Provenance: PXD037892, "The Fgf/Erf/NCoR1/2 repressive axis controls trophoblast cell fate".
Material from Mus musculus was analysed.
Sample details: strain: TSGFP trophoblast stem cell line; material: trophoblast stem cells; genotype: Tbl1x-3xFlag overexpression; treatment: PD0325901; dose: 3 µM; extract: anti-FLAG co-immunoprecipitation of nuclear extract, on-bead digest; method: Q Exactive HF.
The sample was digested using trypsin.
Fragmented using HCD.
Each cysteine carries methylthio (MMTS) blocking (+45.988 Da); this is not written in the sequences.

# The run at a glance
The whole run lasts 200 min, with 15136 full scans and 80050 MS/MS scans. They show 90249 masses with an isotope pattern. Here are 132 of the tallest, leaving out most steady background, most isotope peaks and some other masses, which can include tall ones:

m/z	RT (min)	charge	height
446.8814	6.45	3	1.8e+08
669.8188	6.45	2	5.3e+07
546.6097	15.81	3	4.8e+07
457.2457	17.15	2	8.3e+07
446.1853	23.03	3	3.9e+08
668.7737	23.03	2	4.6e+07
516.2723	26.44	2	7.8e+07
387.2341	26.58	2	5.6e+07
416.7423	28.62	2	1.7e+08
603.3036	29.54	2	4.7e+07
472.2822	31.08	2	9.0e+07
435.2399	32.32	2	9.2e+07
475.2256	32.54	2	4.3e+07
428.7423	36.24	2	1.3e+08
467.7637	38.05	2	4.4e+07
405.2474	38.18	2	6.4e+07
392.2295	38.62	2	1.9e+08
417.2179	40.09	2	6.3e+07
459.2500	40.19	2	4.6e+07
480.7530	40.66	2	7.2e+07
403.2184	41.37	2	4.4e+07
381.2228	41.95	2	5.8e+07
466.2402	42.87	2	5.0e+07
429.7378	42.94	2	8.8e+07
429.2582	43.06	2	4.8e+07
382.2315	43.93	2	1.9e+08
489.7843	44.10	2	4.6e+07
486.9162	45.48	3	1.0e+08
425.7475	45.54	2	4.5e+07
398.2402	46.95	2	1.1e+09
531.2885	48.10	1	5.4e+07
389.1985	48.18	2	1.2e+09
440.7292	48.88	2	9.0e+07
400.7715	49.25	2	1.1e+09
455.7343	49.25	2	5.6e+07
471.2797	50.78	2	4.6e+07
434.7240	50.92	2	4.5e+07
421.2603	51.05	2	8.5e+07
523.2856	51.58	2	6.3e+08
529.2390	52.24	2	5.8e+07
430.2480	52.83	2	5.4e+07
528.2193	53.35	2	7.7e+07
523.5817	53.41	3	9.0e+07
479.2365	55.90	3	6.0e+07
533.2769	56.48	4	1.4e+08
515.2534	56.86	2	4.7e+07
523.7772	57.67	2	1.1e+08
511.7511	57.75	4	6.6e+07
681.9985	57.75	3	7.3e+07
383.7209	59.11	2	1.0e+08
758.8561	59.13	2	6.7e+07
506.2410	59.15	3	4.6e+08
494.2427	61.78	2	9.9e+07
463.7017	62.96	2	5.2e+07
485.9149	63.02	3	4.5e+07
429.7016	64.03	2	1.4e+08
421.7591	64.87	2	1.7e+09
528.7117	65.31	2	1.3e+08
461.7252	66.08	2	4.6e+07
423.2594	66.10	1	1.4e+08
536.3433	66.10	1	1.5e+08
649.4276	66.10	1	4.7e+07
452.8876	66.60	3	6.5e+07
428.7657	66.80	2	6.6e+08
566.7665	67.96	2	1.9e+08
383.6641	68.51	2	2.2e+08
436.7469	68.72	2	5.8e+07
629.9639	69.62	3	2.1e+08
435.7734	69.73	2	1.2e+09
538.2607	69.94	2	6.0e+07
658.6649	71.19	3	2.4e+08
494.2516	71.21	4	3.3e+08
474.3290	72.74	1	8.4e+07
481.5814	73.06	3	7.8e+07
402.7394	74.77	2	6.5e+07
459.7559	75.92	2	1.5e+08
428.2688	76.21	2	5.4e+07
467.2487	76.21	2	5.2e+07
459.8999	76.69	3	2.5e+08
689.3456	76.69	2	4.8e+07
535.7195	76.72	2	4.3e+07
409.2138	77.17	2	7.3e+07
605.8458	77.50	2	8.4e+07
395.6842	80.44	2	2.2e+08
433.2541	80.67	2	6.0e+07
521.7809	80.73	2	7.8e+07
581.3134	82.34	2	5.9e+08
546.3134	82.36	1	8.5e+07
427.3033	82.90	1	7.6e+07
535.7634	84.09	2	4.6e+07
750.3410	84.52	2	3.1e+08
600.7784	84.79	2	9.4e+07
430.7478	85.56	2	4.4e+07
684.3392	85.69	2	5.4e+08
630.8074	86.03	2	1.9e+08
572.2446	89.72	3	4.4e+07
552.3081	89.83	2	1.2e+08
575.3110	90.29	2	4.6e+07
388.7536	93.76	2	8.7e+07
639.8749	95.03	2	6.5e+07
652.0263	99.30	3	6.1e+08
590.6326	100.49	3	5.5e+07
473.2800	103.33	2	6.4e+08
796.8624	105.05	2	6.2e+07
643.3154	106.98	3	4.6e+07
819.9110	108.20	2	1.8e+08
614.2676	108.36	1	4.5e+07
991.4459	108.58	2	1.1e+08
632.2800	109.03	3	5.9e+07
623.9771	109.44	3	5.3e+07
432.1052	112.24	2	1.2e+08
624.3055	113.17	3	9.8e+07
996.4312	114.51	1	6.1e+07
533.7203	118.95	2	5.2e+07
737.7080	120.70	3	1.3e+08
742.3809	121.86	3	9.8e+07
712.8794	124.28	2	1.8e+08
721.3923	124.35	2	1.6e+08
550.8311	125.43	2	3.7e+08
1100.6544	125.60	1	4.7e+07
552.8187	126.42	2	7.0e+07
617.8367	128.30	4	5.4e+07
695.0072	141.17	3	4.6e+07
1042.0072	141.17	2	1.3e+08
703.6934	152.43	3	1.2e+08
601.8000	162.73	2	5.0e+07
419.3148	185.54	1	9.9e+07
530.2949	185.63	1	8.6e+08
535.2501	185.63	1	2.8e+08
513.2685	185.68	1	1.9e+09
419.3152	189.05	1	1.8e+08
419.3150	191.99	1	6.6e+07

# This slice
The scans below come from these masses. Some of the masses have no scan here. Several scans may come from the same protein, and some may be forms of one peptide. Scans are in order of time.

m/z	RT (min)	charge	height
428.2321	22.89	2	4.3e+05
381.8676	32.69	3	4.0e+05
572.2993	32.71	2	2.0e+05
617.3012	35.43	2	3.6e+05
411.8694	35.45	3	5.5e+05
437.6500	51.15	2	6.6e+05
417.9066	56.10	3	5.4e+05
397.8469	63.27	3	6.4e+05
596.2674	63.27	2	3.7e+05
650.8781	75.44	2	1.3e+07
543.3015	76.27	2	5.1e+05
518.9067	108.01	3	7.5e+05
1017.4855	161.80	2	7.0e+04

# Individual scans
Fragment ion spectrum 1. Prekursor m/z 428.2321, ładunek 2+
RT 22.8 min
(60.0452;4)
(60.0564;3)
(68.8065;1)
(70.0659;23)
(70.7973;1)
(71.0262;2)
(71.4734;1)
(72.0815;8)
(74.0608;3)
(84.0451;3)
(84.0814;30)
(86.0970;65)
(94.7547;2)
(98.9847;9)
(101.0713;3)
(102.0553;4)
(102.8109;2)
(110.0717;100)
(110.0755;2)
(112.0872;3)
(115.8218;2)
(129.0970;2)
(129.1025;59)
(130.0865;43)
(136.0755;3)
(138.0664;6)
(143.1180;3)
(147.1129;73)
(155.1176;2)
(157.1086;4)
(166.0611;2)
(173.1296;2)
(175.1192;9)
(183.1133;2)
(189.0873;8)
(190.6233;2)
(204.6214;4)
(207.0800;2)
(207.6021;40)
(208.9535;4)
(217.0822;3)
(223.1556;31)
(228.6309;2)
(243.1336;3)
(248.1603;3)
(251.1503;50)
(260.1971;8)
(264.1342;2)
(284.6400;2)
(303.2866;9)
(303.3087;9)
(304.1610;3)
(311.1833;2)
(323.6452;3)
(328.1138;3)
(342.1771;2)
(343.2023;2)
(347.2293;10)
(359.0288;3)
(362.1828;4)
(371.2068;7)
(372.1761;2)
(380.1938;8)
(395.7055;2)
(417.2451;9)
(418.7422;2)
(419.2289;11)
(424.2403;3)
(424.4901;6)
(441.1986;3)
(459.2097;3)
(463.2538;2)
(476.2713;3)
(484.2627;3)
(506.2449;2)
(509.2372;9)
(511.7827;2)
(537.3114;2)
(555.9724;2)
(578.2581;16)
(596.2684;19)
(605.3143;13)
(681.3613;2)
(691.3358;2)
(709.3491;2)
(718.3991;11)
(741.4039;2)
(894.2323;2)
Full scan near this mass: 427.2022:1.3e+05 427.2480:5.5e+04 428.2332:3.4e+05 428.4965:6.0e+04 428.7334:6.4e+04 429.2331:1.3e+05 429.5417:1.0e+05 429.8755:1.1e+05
Leading candidate: HLEESIK
Estimated confidence: very high, 99%
Source protein: CDK5 regulatory subunit-associated protein 2 (Cdk5rap2, Q8K389)
Assignments:
y1 147.11
y2 260.20
y3 347.23
y4 476.27
y5 605.31
y6 718.40
b2 251.15
b3 380.19
b4 509.24
b5 596.27
b6 709.35
y1-H2O 129.10
y1-NH3 130.09
b3-H2O 362.18
b5-H2O 578.26
b6-H2O 691.34
a2 223.16
a6 681.36
p-H2O++ 419.23
int. ES-CO 189.09
int. ES 217.08
int. LE 243.13
int. LEE 372.18
int. LEES 459.21
imm(S) 60.05
imm(E-H2O) 84.05
imm(K-NH3) 84.08
imm(L/I) 86.10
imm(E) 102.06
imm(H) 110.07

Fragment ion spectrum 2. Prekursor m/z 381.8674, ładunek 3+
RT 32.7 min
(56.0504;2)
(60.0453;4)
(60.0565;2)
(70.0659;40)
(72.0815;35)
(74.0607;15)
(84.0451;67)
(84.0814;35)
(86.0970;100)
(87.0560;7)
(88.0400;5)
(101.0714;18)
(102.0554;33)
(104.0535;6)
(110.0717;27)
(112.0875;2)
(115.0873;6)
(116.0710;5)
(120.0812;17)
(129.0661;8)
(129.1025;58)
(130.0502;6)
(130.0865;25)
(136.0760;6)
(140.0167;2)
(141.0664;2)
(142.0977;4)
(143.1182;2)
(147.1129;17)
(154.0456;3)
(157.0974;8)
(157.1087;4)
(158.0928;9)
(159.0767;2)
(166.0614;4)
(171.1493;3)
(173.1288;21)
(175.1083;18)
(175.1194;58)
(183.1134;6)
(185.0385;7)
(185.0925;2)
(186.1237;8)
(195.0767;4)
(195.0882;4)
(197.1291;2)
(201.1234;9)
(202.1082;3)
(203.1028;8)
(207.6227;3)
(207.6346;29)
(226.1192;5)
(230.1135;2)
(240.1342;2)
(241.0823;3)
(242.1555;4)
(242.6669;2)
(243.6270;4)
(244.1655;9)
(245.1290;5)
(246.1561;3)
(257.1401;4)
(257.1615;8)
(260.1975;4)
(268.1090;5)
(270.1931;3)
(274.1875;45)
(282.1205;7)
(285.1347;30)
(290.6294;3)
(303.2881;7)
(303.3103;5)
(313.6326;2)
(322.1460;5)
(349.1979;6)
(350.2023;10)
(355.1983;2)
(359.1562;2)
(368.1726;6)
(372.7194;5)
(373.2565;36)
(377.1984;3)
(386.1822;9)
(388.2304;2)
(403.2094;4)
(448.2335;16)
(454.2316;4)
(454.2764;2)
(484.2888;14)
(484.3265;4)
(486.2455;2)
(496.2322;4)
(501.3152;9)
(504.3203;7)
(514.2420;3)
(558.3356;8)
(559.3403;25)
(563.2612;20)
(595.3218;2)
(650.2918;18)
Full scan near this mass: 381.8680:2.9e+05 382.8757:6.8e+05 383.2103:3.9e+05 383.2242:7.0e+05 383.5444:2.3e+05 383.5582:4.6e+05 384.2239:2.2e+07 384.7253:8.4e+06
Leading candidate: FHTQEQVVR
Estimated confidence: very high, 99%
Source protein: CDK5 regulatory subunit-associated protein 2 (Cdk5rap2, Q8K389)
Assignments:
y1 175.12
y2 274.19
y3 373.26
y4 501.32
b2 285.13
b3 386.18
b4 514.24
b5++ 322.15
y1-H2O 157.11
y1-NH3 158.09
y2-NH3 257.16
y4-NH3 484.29
b3-H2O 368.17
b4-H2O 496.23
b5-NH3++ 313.63
a2 257.14
a4 486.25
int. TQE 359.16
imm(V) 72.08
imm(T) 74.06
imm(E-H2O) 84.05
imm(Q) 101.07
imm(E) 102.06
imm(H) 110.07
imm(R-NH3) 112.09
imm(F) 120.08

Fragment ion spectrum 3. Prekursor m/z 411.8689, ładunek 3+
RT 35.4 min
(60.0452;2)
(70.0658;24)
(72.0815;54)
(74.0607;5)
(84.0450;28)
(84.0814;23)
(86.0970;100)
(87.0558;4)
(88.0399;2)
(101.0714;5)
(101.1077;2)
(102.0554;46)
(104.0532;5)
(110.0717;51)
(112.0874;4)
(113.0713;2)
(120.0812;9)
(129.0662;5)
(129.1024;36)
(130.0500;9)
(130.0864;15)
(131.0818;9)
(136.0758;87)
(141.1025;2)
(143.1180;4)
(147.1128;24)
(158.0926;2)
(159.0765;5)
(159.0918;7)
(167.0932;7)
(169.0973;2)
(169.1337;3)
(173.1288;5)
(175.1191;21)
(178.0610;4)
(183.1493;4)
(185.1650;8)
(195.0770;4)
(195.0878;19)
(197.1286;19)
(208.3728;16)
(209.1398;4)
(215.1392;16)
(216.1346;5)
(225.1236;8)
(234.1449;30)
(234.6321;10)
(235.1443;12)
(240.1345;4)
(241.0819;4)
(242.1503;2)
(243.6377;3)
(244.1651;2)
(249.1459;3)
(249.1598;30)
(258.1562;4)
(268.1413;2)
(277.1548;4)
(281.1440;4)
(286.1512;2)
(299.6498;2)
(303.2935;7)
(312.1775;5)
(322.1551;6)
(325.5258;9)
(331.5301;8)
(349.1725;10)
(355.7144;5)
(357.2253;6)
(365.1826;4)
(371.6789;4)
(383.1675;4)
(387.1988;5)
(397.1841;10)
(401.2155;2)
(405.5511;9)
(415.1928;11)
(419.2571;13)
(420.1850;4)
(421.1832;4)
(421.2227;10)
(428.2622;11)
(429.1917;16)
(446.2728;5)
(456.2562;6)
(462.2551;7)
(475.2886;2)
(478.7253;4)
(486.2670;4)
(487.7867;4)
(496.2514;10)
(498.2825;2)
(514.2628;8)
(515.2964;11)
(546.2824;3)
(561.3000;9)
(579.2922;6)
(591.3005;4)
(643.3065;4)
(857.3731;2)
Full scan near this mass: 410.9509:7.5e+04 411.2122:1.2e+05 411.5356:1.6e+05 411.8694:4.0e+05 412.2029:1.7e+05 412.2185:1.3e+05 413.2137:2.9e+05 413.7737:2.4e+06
Leading candidate: EREVEELDSK
Estimated confidence: very high, 99%
Source protein: CDK5 regulatory subunit-associated protein 2 (Cdk5rap2, Q8K389)
Assignments:
y1 147.11
y1++ 74.06
y2 234.14
y3 349.17
y4 462.26
y5 591.30
b2 286.15
b3 415.19
b4 514.26
b5 643.31
b5++ 322.16
y1-H2O 129.10
y1-NH3 130.09
y2-H2O 216.13
b2-H2O 268.14
b3-H2O 397.18
b4-H2O 496.25
a1 102.06
a2 258.16
a3 387.20
a4 486.27
imm(S) 60.05
imm(V) 72.08
imm(E-H2O) 84.05
imm(K-NH3) 84.08
imm(L/I) 86.10
imm(D) 88.04
imm(K) 101.11
imm(R-NH3) 112.09

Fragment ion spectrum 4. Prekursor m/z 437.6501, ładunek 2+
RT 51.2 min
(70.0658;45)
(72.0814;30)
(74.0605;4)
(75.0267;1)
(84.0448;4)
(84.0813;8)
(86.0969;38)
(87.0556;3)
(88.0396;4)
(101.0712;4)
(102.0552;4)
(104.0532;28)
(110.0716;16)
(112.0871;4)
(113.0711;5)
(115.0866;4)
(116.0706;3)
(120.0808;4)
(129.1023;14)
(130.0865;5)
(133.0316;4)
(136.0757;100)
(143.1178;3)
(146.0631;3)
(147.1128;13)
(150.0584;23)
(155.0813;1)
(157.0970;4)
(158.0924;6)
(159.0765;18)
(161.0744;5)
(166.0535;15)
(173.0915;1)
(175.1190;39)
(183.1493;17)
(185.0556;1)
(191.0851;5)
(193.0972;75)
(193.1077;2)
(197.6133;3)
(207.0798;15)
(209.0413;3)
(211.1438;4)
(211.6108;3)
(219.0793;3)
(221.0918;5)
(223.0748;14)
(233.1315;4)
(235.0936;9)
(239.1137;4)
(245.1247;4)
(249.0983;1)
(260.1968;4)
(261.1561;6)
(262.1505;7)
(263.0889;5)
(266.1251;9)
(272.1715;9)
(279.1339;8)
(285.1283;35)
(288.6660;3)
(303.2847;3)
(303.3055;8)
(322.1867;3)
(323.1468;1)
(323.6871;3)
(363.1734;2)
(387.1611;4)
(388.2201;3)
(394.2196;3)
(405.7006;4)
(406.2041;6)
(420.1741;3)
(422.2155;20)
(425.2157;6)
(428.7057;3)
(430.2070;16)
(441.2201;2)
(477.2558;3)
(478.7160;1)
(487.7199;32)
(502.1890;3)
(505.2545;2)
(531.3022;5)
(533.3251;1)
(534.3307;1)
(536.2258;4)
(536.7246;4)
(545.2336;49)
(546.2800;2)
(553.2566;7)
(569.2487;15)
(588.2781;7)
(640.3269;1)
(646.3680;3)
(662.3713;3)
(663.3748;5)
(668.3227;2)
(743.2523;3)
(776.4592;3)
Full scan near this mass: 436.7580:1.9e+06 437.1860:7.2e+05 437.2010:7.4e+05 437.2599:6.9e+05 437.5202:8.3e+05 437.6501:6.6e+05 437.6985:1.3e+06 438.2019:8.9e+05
Leading candidate: MSCMDNK
Estimated confidence: high, 85%
Other possibilities: other, very low, 15%
Source protein: Filamin-A (Flna, Q8BTM8)
Assignments:
y1 147.11
y2 261.16
y6 743.25
b2 219.08
y1-H2O 129.10
y1-NH3 130.09
a2 191.09
imm(K-NH3) 84.08
imm(N) 87.06
imm(D) 88.04
imm(M) 104.05

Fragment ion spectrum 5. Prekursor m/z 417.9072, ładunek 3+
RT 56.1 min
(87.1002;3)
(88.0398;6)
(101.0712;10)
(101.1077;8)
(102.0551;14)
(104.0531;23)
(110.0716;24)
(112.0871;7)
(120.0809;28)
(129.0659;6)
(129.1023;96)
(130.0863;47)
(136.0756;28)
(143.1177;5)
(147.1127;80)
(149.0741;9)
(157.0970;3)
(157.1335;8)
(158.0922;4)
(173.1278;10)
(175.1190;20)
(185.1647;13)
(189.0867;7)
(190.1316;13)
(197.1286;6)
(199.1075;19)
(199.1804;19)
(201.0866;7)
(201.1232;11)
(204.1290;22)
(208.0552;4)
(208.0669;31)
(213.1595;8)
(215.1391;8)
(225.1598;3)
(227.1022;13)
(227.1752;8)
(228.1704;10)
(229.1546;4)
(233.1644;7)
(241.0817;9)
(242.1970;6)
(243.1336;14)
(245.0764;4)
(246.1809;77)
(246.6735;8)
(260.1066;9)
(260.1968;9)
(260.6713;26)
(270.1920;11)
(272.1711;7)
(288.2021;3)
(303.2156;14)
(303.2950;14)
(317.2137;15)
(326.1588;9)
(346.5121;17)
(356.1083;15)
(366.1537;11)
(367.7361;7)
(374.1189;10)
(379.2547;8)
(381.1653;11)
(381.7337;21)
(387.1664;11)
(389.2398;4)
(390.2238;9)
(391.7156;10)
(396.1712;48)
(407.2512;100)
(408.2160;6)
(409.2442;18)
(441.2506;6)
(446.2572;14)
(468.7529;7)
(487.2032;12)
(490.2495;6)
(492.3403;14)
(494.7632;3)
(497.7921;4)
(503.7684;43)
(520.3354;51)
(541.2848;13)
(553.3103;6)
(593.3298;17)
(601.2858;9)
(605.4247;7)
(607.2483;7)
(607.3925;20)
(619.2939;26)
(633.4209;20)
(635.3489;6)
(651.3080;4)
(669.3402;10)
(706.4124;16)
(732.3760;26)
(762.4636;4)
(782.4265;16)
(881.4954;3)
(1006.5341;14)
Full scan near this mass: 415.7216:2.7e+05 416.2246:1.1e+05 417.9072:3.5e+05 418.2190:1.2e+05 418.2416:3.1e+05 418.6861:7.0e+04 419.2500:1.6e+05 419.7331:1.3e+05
Leading candidate: RIHLLEEDVK
Estimated confidence: very high, 99%
Source protein: CDK5 regulatory subunit-associated protein 2 (Cdk5rap2, Q8K389)
Assignments:
y1 147.11
y2 246.18
y4 490.25
y5 619.29
y6 732.38
b2 270.19
b3 407.25
b3++ 204.13
b4 520.34
b4++ 260.67
b5 633.42
b5++ 317.21
b6 762.46
b6++ 381.73
b7++ 446.26
b8 1006.53
b8++ 503.77
y1-H2O 129.10
y1-NH3 130.09
y2-H2O 228.17
y2-NH3 229.15
y5-H2O 601.29
b3-H2O 389.24
b3-NH3 390.22
b8-H2O++ 494.76
a2 242.20
a3 379.25
a4 492.34
a5 605.42
int. LL-CO 199.18
int. LE-CO 215.14
int. LL 227.18
int. LE 243.13
int. ED 245.08
int. EED-H2O 356.11
int. EED 374.12
int. LEED 487.20
imm(D) 88.04
imm(K) 101.11
imm(E) 102.06
imm(H) 110.07
imm(R-NH3) 112.09

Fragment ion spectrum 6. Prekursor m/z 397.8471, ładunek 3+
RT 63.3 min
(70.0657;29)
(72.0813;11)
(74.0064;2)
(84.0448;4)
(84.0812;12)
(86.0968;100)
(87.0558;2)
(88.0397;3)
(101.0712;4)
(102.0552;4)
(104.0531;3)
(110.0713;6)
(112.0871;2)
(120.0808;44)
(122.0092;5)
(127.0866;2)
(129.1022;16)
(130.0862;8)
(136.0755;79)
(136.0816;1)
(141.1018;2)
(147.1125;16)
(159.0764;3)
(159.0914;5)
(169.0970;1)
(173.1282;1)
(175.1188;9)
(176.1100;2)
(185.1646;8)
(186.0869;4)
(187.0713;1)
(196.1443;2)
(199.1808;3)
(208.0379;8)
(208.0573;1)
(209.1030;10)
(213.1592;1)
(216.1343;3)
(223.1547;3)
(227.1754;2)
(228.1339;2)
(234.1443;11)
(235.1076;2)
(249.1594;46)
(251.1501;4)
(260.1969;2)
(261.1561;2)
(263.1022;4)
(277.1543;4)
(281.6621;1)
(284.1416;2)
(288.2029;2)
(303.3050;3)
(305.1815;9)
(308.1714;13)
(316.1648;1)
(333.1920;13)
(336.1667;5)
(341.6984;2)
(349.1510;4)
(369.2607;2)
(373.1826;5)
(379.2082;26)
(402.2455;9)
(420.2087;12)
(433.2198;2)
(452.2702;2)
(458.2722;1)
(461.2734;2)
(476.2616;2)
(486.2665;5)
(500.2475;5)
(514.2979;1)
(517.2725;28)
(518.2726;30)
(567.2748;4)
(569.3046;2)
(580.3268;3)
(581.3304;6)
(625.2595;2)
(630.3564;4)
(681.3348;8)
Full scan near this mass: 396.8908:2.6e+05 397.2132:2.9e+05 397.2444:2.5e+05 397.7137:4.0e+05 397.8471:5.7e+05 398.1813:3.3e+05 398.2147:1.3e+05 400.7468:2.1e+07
Leading candidate: AHVAPCFDASK
Estimated confidence: very high, 99%
Source protein: Filamin-A (Flna, Q8BTM8)
Assignments:
y1 147.11
y2 234.14
y3 305.18
y4 420.21
y5 567.27
y5++ 284.14
b2 209.10
b3 308.17
b4 379.21
b5 476.26
b6 625.26
y1-H2O 129.10
y1-NH3 130.09
y2-H2O 216.13
imm(P) 70.07
imm(V) 72.08
imm(K-NH3) 84.08
imm(D) 88.04
imm(H) 110.07
imm(F) 120.08

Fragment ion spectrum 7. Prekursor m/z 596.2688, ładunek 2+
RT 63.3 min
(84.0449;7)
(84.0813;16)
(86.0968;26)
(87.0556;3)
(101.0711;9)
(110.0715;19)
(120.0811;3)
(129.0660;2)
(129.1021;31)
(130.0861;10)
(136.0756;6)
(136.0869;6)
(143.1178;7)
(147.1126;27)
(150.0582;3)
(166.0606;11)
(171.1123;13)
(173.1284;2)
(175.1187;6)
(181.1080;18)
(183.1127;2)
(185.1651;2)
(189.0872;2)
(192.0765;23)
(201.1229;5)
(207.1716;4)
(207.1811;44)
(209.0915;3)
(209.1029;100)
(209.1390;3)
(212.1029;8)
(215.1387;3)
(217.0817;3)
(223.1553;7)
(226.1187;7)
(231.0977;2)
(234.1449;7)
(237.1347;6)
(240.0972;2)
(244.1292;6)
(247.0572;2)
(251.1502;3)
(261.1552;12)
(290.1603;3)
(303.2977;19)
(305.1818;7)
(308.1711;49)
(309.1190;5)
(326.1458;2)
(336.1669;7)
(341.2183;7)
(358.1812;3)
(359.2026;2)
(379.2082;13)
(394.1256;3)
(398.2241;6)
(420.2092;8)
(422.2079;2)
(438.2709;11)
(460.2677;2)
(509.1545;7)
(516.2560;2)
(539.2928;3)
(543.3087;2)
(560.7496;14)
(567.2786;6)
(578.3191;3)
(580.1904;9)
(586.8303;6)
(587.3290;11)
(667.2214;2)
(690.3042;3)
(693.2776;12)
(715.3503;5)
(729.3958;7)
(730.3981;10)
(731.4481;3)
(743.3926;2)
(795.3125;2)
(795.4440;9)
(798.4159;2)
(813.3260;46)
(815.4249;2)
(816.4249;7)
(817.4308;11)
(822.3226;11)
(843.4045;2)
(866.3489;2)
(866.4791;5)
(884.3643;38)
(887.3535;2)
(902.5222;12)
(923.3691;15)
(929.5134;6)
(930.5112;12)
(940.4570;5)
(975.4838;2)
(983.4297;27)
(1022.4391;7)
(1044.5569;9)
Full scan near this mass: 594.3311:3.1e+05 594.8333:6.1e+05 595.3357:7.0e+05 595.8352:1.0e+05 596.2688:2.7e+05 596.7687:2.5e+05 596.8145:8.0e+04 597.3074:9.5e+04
Same neutral mass as scan 6, at another charge and at about the same time. Shared peaks include scan 6's b2, b3, b4, y1, y2, y3, y4 and y5.
Leading candidate: AHVAPCFDASK
Estimated confidence: very high, 99%
Source protein: Filamin-A (Flna, Q8BTM8)
Assignments:
y1 147.11
y2 234.14
y3 305.18
y4 420.21
y5 567.28
y7 813.33
y8 884.36
y9 983.43
y10++ 560.75
b2 209.10
b3 308.17
b4 379.21
b8 887.35
y1-H2O 129.10
y1-NH3 130.09
y7-H2O 795.31
y8-H2O 866.35
b3-H2O 290.16
a2 181.11
int. HV-CO 209.14
int. HV 237.13
int. PC 247.06
int. PCF 394.13
int. PCFD 509.15
int. PCFDA 580.19
int. PCFDAS 667.22
imm(K-NH3) 84.08
imm(H) 110.07
imm(F) 120.08
Further peaks fit a co-eluting peptide: VAVTEGCQPSR [z=2] - b2 171.11, y1 175.12, y3 359.20, y6 693.28, y7 822.32, y8 923.37, y9 1022.44

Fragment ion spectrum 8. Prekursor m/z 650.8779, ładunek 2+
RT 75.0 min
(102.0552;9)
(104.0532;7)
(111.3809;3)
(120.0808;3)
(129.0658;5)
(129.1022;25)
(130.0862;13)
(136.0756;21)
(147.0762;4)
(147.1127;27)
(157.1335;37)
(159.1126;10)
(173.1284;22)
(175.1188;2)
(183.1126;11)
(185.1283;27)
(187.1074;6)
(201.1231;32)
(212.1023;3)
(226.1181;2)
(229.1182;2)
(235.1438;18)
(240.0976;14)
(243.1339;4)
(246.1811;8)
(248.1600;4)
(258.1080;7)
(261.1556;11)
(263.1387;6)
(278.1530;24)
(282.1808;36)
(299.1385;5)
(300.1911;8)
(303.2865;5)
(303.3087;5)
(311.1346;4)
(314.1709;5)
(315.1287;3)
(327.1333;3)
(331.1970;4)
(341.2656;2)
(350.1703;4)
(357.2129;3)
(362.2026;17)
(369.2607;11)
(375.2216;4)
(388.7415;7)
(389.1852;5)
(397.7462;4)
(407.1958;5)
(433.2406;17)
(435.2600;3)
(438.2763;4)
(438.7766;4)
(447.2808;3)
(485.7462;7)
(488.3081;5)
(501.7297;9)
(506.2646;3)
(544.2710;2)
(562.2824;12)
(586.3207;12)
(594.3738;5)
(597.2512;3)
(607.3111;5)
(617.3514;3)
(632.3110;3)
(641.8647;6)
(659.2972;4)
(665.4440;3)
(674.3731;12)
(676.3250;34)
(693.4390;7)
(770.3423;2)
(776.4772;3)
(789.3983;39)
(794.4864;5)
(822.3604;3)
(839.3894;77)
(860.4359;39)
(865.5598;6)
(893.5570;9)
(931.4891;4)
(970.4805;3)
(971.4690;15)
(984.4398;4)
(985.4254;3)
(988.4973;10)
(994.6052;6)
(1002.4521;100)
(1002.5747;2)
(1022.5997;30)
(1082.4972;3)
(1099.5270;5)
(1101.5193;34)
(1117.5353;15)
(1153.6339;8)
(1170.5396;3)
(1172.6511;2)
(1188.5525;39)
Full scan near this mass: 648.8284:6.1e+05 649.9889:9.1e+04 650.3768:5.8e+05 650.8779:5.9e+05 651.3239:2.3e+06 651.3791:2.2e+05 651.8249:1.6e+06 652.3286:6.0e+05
Leading candidate: RVIPQVTVEMK isolated at M+1
Estimated confidence: high, 90%
Source protein: DNA topoisomerase 2-alpha (Top2a, Q01320)
Assignments:
y1 147.11
y2 278.15
y3 407.20
y4 506.26
y5 607.31
y8 931.49
b3 369.26
b5 594.37
b6 693.44
b7 794.49
b7++ 397.75
b8 893.56
b8++ 447.28
b9 1022.60
b10 1153.63
y1-H2O 129.10
y1-NH3 130.09
y3-H2O 389.19
b7-H2O 776.48
b7-H2O++ 388.74
b8-H2O++ 438.28
a3 341.27
a6 665.44
a8 865.56
a9 994.61
p-NH3++ 641.86
imm(E) 102.06
imm(M) 104.05
b8-H2O++ iso1 438.78
Further peaks fit a co-eluting peptide: ISVYYNEATGGK [z=2] - b2 201.12, y3 261.16, b3 300.19, y4 362.20, y5 433.24, y6 562.28, y7 676.33, y8 839.39, y9 1002.45, y10 1101.52, y11 1188.55

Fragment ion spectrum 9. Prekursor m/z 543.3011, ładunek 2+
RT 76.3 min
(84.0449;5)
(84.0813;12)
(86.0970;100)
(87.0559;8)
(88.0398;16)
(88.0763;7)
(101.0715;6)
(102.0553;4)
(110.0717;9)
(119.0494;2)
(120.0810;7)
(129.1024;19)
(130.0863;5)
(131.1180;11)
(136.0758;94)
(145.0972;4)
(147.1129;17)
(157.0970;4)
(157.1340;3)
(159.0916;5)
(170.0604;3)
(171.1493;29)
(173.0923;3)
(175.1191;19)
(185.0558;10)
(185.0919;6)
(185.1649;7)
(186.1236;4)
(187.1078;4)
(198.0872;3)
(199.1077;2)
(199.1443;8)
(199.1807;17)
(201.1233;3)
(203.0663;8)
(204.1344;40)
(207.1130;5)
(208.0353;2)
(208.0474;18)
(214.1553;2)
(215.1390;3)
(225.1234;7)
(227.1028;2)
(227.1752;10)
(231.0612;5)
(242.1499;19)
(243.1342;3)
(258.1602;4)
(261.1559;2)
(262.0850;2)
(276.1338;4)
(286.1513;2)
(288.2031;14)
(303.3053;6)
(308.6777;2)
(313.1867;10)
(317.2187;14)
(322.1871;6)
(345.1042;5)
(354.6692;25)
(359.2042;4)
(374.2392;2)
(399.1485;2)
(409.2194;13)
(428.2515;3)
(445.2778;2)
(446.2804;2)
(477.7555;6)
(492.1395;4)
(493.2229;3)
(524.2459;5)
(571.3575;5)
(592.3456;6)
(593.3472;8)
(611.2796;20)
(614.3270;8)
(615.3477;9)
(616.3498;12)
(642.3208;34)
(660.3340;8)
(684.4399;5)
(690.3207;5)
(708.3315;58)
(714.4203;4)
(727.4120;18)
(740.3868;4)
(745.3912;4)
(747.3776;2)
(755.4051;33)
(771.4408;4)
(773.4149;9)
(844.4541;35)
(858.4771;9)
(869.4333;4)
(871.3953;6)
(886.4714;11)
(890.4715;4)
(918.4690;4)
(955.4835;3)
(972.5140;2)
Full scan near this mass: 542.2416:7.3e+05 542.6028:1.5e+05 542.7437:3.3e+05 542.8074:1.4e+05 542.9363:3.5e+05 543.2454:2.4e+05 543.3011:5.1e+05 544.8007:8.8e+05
Leading candidate: IQALQEDLR
Estimated confidence: very high, 99%
Source protein: CDK5 regulatory subunit-associated protein 2 (Cdk5rap2, Q8K389)
Assignments:
y1 175.12
y2 288.20
y5 660.33
y6 773.41
y7 844.45
y8 972.51
b2 242.15
b3 313.19
y5-H2O 642.32
y6-H2O 755.41
y8-NH3 955.48
y8-H2O++ 477.76
b2-NH3 225.12
a2 214.16
imm(E-H2O) 84.04
imm(L/I) 86.10
imm(D) 88.04
imm(Q) 101.07
imm(E) 102.06
Further peaks fit a co-eluting peptide: ERPTSAIYPSDSFR [z=3] - b2 286.15, y2 322.19, y3 409.22, y4 524.25, y5 611.28, y6 708.33, y7 871.40, b8 918.47

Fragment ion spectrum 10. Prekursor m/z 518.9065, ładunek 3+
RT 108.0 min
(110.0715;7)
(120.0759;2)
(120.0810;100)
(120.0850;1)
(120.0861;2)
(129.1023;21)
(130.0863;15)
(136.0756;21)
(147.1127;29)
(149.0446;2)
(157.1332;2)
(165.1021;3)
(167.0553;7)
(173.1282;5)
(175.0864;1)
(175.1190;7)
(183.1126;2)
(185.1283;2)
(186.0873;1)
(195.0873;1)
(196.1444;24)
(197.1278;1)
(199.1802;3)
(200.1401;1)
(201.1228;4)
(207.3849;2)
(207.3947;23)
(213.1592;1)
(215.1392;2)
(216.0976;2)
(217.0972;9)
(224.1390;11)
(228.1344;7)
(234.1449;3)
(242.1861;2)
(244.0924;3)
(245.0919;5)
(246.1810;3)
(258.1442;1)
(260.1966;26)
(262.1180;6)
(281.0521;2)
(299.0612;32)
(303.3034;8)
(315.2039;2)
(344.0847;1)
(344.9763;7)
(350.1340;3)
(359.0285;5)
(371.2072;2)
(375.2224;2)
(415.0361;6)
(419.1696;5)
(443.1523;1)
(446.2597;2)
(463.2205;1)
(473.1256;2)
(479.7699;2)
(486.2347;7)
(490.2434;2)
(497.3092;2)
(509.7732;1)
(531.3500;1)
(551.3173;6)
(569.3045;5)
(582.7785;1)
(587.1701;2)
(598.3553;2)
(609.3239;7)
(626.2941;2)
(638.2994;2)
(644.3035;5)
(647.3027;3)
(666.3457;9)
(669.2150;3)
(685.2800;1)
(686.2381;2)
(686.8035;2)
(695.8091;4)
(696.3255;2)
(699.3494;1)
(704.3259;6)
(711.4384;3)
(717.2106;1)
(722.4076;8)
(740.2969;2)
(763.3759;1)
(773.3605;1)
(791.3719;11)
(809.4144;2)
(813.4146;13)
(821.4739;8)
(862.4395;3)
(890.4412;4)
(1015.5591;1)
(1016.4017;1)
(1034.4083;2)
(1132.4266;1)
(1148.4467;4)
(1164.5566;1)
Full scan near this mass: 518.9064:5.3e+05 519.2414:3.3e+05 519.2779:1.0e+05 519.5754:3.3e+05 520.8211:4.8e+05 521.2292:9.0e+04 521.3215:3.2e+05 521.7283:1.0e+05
Leading candidate: FNECGHVLYADIK
Estimated confidence: very high, 99%
Source protein: Heterogeneous nuclear ribonucleoprotein M (Hnrnpm, Q9D0E1)
Assignments:
y1 147.11
y2 260.20
y3 375.22
y4 446.26
y5 609.32
y6 722.41
y7 821.47
y8++ 479.77
y9 1015.56
y10 1164.56
y10++ 582.78
y11++ 647.30
y12++ 704.33
b2 262.12
y1-H2O 129.10
y1-NH3 130.09
y2-H2O 242.19
y11-H2O++ 638.30
b2-NH3 245.09
b6-NH3 717.21
b12-H2O++ 695.81
int. GH 195.09
int. VL 213.16
int. NE-CO 216.10
int. NE 244.09
int. CGH 344.08
int. YAD 350.13
int. CGHV 443.15
int. LYAD 463.22
int. ECGH 473.13
imm(H) 110.07
imm(F) 120.08
imm(Y) 136.08

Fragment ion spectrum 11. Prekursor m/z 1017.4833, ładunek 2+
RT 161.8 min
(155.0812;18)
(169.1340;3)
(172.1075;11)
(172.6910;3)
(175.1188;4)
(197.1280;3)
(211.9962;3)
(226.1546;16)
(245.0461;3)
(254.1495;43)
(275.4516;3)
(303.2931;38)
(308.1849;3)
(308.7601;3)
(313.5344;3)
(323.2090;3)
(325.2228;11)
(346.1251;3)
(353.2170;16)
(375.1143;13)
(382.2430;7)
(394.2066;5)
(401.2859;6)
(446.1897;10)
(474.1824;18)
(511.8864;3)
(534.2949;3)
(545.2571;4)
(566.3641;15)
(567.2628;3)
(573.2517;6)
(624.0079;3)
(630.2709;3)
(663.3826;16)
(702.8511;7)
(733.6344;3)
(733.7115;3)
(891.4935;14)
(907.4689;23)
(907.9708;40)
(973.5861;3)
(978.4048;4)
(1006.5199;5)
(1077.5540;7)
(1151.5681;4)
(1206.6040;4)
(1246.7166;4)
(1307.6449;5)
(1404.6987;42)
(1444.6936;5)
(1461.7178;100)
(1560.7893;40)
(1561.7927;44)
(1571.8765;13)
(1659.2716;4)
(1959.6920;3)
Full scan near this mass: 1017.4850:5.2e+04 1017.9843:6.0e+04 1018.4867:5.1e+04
Leading candidate: CAPGVVGPTEADIDFDIIR
Estimated confidence: very high, 99%
Source protein: Filamin-A (Flna, Q8BTM8)
Assignments:
y1 175.12
y3 401.29
y5 663.38
y7 891.49
y8 1006.52
y9 1077.55
y10 1206.60
y11 1307.64
y12 1404.70
y12++ 702.85
y13 1461.72
y14 1560.79
y17++ 907.47
b4 375.11
b5 474.18
b6 573.25
b7 630.27
y13-NH3 1444.69
a5 446.19
a6 545.26
int. PG 155.08
int. PGV 254.15
int. PGVV 353.22
y17++ iso1 907.97
y14 iso1 1561.79

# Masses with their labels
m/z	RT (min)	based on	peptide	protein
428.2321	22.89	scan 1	HLEESIK	Cdk5rap2
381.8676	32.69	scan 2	FHTQEQVVR	Cdk5rap2
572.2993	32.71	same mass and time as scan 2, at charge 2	FHTQEQVVR	Cdk5rap2
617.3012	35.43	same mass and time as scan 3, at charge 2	EREVEELDSK	Cdk5rap2
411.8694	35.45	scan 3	EREVEELDSK	Cdk5rap2
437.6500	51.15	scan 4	MSCMDNK	Flna
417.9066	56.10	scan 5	RIHLLEEDVK	Cdk5rap2
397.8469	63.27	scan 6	AHVAPCFDASK	Flna
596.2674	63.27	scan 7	AHVAPCFDASK	Flna
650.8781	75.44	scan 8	RVIPQVTVEMK isolated at M+1	Top2a
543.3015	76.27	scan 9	IQALQEDLR	Cdk5rap2
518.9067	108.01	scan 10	FNECGHVLYADIK	Hnrnpm
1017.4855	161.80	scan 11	CAPGVVGPTEADIDFDIIR	Flna

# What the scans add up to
- Scans 1, 2, 3, 5 and 9: 5 peptides of CDK5 regulatory subunit-associated protein 2 (Cdk5rap2, Q8K389). These scans cover residues 162-171, 287-295, 326-335, 470-478 and 1415-1421 of its 1822 residues.
- Scans 4, 6, 7 and 11: 3 peptides of Filamin-A (Flna, Q8BTM8). These scans cover residues 810-828, 1152-1162 and 1400-1406 of its 2647 residues.